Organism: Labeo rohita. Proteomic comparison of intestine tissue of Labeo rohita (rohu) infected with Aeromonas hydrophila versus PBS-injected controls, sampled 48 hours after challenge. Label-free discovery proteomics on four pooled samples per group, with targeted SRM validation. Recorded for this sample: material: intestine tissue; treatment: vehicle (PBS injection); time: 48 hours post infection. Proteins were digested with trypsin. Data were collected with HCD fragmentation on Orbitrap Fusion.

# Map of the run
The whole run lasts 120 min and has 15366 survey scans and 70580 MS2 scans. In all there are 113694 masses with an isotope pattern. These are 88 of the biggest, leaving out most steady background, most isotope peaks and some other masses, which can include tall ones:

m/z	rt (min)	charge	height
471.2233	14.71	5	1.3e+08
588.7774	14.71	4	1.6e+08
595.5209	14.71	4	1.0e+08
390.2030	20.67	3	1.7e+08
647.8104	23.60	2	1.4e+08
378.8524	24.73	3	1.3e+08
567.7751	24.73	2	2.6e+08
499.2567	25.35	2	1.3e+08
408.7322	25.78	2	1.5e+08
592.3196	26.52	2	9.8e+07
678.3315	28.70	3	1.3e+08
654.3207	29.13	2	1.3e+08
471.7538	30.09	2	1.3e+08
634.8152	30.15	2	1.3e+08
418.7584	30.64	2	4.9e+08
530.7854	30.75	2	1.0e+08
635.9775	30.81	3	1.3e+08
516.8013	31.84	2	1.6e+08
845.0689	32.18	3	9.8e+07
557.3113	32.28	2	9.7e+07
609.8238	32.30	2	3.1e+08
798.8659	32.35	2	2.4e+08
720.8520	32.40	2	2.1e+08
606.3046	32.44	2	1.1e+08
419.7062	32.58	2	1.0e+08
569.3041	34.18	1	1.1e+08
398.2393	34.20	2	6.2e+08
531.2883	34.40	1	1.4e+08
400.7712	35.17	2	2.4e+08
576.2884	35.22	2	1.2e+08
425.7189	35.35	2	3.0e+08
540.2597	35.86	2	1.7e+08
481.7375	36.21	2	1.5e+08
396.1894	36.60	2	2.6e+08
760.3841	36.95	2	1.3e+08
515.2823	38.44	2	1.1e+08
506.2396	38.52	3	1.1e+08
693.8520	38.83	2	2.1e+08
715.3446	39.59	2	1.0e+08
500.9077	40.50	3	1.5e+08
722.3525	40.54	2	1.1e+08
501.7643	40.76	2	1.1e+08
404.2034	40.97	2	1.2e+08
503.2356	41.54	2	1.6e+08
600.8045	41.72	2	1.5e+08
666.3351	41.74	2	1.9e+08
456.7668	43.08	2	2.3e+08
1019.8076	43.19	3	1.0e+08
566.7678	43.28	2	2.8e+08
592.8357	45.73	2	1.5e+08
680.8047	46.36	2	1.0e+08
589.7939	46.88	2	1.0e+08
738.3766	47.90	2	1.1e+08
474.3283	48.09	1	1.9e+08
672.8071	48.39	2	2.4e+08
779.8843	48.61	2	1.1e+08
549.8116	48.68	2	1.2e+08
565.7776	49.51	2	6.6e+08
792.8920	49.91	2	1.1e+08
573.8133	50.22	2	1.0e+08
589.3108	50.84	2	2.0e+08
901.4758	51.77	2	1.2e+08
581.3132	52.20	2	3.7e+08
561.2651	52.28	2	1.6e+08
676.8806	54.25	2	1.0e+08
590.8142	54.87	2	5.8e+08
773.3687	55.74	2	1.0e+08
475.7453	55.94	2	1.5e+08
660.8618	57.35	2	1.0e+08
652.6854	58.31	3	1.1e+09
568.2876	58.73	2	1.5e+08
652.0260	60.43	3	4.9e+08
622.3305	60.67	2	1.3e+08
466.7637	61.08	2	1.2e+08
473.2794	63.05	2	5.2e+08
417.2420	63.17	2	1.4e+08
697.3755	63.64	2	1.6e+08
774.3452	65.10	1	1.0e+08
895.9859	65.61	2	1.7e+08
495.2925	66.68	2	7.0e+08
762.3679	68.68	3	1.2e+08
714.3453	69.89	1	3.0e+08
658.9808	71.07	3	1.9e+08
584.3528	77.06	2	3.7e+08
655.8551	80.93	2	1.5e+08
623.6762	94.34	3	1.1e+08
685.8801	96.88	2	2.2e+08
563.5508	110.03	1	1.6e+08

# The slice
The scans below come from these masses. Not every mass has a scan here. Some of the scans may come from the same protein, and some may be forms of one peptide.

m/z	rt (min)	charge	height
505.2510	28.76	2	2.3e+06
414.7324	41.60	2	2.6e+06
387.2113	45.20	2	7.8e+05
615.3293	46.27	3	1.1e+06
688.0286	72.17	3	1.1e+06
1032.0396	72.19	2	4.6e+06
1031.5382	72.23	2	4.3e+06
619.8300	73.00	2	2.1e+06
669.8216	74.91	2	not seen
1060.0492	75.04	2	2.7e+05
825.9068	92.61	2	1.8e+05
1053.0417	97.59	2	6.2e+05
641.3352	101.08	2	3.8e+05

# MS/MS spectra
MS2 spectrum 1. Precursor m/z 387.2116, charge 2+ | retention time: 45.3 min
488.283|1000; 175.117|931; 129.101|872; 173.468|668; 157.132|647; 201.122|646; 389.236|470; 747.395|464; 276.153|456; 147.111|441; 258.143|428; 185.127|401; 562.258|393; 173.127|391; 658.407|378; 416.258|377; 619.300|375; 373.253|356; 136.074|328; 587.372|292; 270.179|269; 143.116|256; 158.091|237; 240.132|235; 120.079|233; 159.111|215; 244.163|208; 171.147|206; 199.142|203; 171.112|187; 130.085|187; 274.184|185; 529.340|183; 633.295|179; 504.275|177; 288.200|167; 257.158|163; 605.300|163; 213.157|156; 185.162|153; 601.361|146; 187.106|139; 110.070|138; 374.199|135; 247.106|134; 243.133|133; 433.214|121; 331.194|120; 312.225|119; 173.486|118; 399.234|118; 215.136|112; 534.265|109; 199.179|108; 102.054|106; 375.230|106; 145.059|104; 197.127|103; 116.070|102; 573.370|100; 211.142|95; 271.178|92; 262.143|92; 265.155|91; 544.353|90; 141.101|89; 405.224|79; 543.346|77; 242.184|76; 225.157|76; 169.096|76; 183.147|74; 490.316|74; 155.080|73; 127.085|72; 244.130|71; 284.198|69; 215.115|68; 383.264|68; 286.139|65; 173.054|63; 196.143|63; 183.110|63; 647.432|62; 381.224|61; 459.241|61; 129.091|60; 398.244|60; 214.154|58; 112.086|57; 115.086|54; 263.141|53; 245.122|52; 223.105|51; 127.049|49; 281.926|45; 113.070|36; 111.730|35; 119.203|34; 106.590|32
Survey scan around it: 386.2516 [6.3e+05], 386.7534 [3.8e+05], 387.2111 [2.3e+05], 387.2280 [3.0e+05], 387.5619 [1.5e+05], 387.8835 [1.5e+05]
Assigned peaks: 175.117 [y1], 274.184 [y2], 373.253 [y3], 488.283 [y4], 601.361 [y5], 173.054 [b2], 286.139 [b3], 158.091 [y1-NH3], 257.158 [y2-NH3], 145.059 [a2], 258.143 [a3], 112.086 [imm(R-NH3)]
Candidate: DGLDVVR (confidence 95%)
Protein: Peptidyl-prolyl cis-trans isomerase (ROHU_011481, A0A498LM82)
Probably co-isolated: LAVVLEK [z=2] - 147.111 [y1], 185.127 [b2], 276.153 [y2], 383.264 [b4], 389.236 [y3], 587.372 [y5], 658.407 [y6]

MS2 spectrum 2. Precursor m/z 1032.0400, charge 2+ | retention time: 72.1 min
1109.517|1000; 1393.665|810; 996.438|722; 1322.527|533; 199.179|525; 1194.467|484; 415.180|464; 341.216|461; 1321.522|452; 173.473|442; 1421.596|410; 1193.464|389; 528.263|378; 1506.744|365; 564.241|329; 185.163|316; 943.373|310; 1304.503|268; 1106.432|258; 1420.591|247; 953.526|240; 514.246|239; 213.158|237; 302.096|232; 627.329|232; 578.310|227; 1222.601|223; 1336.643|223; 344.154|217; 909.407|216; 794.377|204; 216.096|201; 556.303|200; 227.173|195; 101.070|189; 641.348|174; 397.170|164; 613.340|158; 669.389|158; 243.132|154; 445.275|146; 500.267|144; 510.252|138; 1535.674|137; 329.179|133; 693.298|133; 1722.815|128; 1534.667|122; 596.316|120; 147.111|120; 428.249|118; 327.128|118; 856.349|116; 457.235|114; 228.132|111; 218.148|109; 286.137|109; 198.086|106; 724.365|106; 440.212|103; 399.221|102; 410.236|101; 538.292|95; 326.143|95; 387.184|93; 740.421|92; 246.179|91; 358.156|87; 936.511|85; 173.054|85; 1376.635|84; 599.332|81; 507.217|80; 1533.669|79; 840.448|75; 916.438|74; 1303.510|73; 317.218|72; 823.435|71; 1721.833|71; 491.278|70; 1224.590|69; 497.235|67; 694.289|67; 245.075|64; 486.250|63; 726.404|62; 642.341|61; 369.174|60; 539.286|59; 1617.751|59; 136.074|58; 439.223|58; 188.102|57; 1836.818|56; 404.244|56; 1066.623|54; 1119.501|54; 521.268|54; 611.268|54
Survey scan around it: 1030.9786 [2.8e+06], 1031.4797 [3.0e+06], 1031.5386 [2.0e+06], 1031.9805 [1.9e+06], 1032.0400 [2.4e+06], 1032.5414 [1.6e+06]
Assigned peaks: 147.111 [y1], 246.179 [y2], 317.218 [y3], 404.244 [y4], 491.278 [y5], 578.310 [y6], 794.377 [y8], 909.407 [y9], 996.438 [y10], 1109.517 [y11], 1222.601 [y12], 1336.643 [y13], 1393.665 [y14], 1506.744 [y15], 1721.833 [y17], 213.158 [b2], 341.216 [b3], 428.249 [b4], 556.303 [b5], 669.389 [b6], 726.404 [b7], 840.448 [b8], 953.526 [b9], 1066.623 [b10], 1376.635 [y14-NH3], 1617.751 [y16-NH3], 916.438 [y18-H2O++], 410.236 [b4-H2O], 538.292 [b5-H2O], 539.286 [b5-NH3], 823.435 [b8-NH3], 936.511 [b9-NH3], 185.163 [a2], 326.143 [int QSQ-H2O], 329.179 [int SQL], 344.154 [int QSQ], 457.235 [int QSQL], 101.070 [imm(Q)]
Candidate: LVQSQLGNILSDTDSSSAVK isolated at M+1 (confidence 99%)
Protein: Toll-like receptor 13 (ROHU_030855, A0A498LYP1)

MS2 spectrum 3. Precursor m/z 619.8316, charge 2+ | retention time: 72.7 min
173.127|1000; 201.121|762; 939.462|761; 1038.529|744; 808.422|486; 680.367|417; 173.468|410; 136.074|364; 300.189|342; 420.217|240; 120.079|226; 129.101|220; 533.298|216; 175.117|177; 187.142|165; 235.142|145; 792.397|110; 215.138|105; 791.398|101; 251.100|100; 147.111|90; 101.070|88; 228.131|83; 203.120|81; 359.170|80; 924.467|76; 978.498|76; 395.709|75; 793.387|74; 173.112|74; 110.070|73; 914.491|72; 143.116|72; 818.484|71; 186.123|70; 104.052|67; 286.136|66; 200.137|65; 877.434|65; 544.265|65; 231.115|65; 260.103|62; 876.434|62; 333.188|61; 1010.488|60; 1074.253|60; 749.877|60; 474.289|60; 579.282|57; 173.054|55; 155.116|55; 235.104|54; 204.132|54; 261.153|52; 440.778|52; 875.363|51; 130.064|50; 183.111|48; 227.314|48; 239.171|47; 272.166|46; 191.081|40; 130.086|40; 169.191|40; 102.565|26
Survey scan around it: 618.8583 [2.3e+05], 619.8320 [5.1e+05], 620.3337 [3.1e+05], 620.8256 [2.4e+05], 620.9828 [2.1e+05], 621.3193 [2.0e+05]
Assigned peaks: 175.117 [y1], 333.188 [y3], 420.217 [y4], 533.298 [y5], 680.367 [y6], 808.422 [y7], 939.462 [y8], 1038.529 [y9], 201.121 [b2], 300.189 [b3], 791.398 [y7-NH3], 395.709 [y7-H2O++], 183.111 [b2-H2O], 173.127 [a2], 203.120 [int VM-CO], 231.115 [int VM], 260.103 [int MQ], 359.170 [int VMQ], 101.070 [imm(Q)], 104.052 [imm(M)], 120.079 [imm(F)]
Candidate: TVVMQFLSSAR (confidence 99%)
Protein: Toll-like receptor 13 (ROHU_030855, A0A498LYP1)

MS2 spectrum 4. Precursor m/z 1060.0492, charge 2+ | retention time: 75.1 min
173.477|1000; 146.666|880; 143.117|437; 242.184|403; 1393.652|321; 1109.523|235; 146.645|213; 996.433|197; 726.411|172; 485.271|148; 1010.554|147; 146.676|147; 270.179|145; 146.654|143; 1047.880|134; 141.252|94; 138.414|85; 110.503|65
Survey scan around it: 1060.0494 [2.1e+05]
Assigned peaks: 996.433 [y10], 1109.523 [y11], 270.179 [b2], 485.271 [b4], 726.411 [b6], 1010.554 [b9], 143.117 [a1], 242.184 [a2]
Candidate: [Carbamidomethyl]-LVQSQLGNILSDTDSSSAVK (confidence 35%)
Protein: Toll-like receptor 13 (ROHU_030855, A0A498LYP1), if the peptide is right

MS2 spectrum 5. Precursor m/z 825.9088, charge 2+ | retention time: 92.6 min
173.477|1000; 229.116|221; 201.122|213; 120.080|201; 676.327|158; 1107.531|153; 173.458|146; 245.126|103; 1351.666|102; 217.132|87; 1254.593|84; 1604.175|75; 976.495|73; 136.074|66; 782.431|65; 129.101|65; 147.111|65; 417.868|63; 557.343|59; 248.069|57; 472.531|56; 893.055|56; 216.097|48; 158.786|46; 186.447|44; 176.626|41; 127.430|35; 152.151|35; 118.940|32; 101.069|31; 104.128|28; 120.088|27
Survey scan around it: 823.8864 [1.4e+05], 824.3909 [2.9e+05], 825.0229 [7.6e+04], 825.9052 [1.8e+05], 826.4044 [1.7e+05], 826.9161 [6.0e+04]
Assigned peaks: 147.111 [y1], 976.495 [y9], 1107.531 [y10], 1254.593 [y11], 1351.666 [y12], 676.327 [y12++], 229.116 [b2], 129.101 [y1-H2O], 201.122 [a2], 120.080 [imm(F)]
Candidate: DLAPFMENLSDGTLK (confidence 90%)
Protein: U5 small nuclear ribonucleoprotein 200 kDa helicase (H4Q32_007188, A0ABQ8MGX1)

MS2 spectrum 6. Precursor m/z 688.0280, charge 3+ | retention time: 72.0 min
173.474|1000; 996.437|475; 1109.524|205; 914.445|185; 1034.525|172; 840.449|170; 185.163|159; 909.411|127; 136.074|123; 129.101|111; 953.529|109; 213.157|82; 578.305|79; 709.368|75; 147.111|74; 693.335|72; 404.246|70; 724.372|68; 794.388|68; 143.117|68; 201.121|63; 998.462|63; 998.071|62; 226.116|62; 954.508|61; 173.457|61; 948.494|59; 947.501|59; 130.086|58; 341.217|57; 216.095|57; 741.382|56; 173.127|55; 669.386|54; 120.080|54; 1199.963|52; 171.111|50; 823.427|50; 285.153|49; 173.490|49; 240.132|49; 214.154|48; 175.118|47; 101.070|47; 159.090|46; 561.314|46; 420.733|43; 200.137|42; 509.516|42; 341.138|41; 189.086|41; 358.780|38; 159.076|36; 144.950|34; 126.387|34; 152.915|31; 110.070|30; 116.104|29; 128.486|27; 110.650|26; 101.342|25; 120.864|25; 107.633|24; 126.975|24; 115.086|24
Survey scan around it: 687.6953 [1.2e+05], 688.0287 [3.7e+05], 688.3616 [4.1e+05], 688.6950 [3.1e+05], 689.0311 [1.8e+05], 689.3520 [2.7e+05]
Assigned peaks: 147.111 [y1], 404.246 [y4], 578.305 [y6], 693.335 [y7], 794.388 [y8], 909.411 [y9], 996.437 [y10], 1109.524 [y11], 213.157 [b2], 341.217 [b3], 669.386 [b6], 840.449 [b8], 953.529 [b9], 129.101 [y1-H2O], 130.086 [y1-NH3], 823.427 [b8-NH3], 185.163 [a2], 285.153 [int LGN], 101.070 [imm(Q)]
Candidate: LVQSQLGNILSDTDSSSAVK (confidence 99%)
Protein: Toll-like receptor 13 (ROHU_030855, A0A498LYP1)

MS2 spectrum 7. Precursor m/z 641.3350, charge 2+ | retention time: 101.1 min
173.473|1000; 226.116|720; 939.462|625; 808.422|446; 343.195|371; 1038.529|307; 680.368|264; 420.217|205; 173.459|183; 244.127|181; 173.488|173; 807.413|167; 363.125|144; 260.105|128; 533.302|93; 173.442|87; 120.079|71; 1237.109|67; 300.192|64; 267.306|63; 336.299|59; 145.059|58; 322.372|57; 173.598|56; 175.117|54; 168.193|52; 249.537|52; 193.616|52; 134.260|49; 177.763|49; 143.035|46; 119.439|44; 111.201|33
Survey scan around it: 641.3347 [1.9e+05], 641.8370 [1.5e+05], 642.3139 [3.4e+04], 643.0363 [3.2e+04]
Against scan 3, the neutral mass is about 43.01 Da heavier. Shared peaks include that scan's y1, y4, y5, y6, y7, y8 and y9. Shifted by that mass: that scan's b2 to 244.127, b3 to 343.195.
Assigned peaks: 175.117 [y1], 420.217 [y4], 533.302 [y5], 680.368 [y6], 808.422 [y7], 939.462 [y8], 1038.529 [y9], 145.059 [b1], 244.127 [b2], 343.195 [b3], 226.116 [b2-H2O], 260.105 [int MQ], 120.079 [imm(F)]
Candidate: [Carbamyl]-TVVMQFLSSAR (confidence 90%)
Protein: Toll-like receptor 13 (ROHU_030855, A0A498LYP1)

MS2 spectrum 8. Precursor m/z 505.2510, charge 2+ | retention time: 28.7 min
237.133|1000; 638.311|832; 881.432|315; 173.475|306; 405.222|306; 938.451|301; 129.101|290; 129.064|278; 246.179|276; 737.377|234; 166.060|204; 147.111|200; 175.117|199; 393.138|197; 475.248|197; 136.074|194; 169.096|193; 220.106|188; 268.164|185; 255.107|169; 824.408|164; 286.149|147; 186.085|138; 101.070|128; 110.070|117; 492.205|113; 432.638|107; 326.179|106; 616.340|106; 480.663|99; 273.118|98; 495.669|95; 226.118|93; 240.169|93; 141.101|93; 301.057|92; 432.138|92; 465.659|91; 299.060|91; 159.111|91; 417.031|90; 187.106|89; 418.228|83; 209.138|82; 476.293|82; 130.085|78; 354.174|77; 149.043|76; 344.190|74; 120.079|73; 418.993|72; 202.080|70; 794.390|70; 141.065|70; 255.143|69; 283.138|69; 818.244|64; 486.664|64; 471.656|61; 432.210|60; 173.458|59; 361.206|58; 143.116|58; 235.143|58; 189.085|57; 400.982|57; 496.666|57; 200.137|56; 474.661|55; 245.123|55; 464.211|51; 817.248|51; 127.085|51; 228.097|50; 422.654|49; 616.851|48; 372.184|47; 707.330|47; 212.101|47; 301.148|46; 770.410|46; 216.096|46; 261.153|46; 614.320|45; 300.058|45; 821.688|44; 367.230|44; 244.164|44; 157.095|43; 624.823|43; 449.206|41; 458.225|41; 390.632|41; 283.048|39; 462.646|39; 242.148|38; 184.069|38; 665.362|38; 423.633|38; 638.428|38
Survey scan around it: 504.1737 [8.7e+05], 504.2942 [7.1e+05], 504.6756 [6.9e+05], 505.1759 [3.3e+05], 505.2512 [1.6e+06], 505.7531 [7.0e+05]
Assigned peaks: 147.111 [y1], 246.179 [y2], 737.377 [y6], 794.390 [y7], 881.432 [y8], 216.096 [b2], 273.118 [b3], 129.101 [y1-H2O], 130.085 [y1-NH3], 432.210 [y8-H2O++], 255.107 [b3-H2O], 101.070 [a1], 245.123 [a3], 136.074 [imm(Y)]
Candidate: QSGQEYAVK (confidence 98%)
Protein: Ribosomal protein S6 kinase (ROHU_033763, A0A498L8V1)

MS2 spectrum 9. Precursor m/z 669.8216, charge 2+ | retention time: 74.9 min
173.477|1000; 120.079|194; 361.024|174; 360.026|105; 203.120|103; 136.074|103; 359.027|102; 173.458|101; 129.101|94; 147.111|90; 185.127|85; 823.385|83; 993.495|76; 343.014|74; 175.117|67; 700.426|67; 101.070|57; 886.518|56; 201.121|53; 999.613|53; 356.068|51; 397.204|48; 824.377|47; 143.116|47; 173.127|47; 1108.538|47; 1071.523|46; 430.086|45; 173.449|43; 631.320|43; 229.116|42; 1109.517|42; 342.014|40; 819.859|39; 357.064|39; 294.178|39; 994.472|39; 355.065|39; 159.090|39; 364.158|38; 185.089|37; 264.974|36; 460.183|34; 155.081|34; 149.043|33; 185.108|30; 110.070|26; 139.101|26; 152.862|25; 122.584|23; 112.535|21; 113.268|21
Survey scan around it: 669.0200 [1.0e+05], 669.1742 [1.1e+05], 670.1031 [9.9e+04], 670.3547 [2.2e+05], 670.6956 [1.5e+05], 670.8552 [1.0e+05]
Assigned peaks: none made
Candidate: no reliable match

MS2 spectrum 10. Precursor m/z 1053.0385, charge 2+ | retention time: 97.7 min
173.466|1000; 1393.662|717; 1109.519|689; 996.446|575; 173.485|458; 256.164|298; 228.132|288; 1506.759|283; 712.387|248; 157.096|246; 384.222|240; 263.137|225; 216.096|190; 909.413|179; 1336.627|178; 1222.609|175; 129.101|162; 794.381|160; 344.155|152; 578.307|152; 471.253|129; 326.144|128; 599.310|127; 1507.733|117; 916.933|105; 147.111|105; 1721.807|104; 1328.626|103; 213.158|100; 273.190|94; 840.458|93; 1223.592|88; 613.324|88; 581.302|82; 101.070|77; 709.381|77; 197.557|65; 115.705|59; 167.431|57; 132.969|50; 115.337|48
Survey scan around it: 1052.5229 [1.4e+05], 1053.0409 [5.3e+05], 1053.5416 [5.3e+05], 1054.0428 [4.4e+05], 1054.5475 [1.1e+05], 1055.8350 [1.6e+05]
Compared with scan 6, this peptide measures about 43.00 Da heavier. Shared peaks include that scan's y1, y6, y8, y9, y10 and y11. Moved by the same mass: that scan's b2 to 256.164, b3 to 384.222, b6 to 712.387.
Assigned peaks: 147.111 [y1], 578.307 [y6], 794.381 [y8], 909.413 [y9], 996.446 [y10], 1109.519 [y11], 1222.609 [y12], 1336.627 [y13], 1393.662 [y14], 1506.759 [y15], 157.096 [b1], 256.164 [b2], 384.222 [b3], 471.253 [b4], 599.310 [b5], 712.387 [b6], 916.933 [y18-NH3++], 581.302 [b5-H2O], 129.101 [a1], 216.096 [int QS], 228.132 [int VQ], 326.144 [int QSQ-H2O], 344.155 [int QSQ], 101.070 [imm(Q)]
Candidate: [Carbamyl]-LVQSQLGNILSDTDSSSAVK (confidence 85%)
Protein: Toll-like receptor 13 (ROHU_030855, A0A498LYP1)

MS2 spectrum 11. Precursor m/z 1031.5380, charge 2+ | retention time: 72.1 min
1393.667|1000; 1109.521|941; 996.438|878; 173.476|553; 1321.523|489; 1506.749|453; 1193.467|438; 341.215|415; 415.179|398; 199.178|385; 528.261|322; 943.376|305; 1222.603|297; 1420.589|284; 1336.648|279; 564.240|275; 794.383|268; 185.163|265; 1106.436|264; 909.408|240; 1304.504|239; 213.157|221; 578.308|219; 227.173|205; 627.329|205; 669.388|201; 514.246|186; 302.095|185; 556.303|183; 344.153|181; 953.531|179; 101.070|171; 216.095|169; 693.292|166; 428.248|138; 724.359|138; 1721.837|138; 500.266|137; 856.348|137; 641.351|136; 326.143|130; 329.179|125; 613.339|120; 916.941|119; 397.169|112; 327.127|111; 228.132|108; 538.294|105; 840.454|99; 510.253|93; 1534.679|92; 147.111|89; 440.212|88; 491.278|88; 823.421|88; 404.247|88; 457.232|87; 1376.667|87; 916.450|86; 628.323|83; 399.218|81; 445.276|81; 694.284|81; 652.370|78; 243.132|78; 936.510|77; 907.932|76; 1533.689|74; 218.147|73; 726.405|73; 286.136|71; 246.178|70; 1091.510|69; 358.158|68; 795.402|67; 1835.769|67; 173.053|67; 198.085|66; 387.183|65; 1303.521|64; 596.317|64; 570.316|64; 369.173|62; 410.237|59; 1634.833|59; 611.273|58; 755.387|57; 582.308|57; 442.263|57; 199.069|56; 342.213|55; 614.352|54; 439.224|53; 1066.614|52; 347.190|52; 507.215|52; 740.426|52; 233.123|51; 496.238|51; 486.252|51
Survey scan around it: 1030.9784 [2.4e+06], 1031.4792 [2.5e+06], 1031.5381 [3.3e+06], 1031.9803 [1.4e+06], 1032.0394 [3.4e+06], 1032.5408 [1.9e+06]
The same neutral mass as scan 6, at another charge and at about the same time. Shared peaks include scan 6's b9, y1, y4, y6, y8, y9, y10 and y11.
Assigned peaks: 147.111 [y1], 246.178 [y2], 404.247 [y4], 491.278 [y5], 578.308 [y6], 794.383 [y8], 909.408 [y9], 996.438 [y10], 1109.521 [y11], 1222.603 [y12], 1336.648 [y13], 1393.667 [y14], 1506.749 [y15], 1721.837 [y17], 213.157 [b2], 341.215 [b3], 428.248 [b4], 556.303 [b5], 669.388 [b6], 726.405 [b7], 840.454 [b8], 953.531 [b9], 1066.614 [b10], 1091.510 [y11-H2O], 916.450 [y18-H2O++], 916.941 [y18-NH3++], 410.237 [b4-H2O], 538.294 [b5-H2O], 823.421 [b8-NH3], 936.510 [b9-NH3], 185.163 [a2], 198.085 [int QS-H2O], 199.178 [int IL-CO], 216.095 [int QS], 227.173 [int IL], 228.132 [int VQ], 326.143 [int QSQ-H2O], 329.179 [int SQL], 344.153 [int QSQ], 101.070 [imm(Q)]
Candidate: LVQSQLGNILSDTDSSSAVK (confidence 99%)
Protein: Toll-like receptor 13 (ROHU_030855, A0A498LYP1)

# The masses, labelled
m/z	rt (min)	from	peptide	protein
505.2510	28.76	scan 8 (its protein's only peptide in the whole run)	QSGQEYAVK	Ribosomal protein S6 kinase (A0A498L8V1) (rests on one peptide)
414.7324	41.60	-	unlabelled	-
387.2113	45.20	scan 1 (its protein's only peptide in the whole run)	DGLDVVR	Peptidyl-prolyl cis-trans isomerase (A0A498LM82) (rests on one peptide)
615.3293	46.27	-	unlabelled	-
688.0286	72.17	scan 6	LVQSQLGNILSDTDSSSAVK	Toll-like receptor 13 (A0A498LYP1)
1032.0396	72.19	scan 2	LVQSQLGNILSDTDSSSAVK isolated at M+1	Toll-like receptor 13 (A0A498LYP1)
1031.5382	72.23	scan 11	LVQSQLGNILSDTDSSSAVK	Toll-like receptor 13 (A0A498LYP1)
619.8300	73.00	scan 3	TVVMQFLSSAR	Toll-like receptor 13 (A0A498LYP1)
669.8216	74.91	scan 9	unlabelled	-
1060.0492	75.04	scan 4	[Carbamidomethyl]-LVQSQLGNILSDTDSSSAVK (only a guess)	Toll-like receptor 13 (A0A498LYP1), if the peptide is right
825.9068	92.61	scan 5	DLAPFMENLSDGTLK	U5 small nuclear ribonucleoprotein 200 kDa helicase (A0ABQ8MGX1)
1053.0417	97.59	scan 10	[Carbamyl]-LVQSQLGNILSDTDSSSAVK	Toll-like receptor 13 (A0A498LYP1)
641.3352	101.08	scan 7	[Carbamyl]-TVVMQFLSSAR	Toll-like receptor 13 (A0A498LYP1)

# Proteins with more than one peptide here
- Scans 2, 3, 6, 7, 10 and 11: 2 peptides of Toll-like receptor 13 (ROHU_030855, A0A498LYP1). These scans cover residues 567-577 and 590-609 of its 652 residues. Scan 4 may belong here too.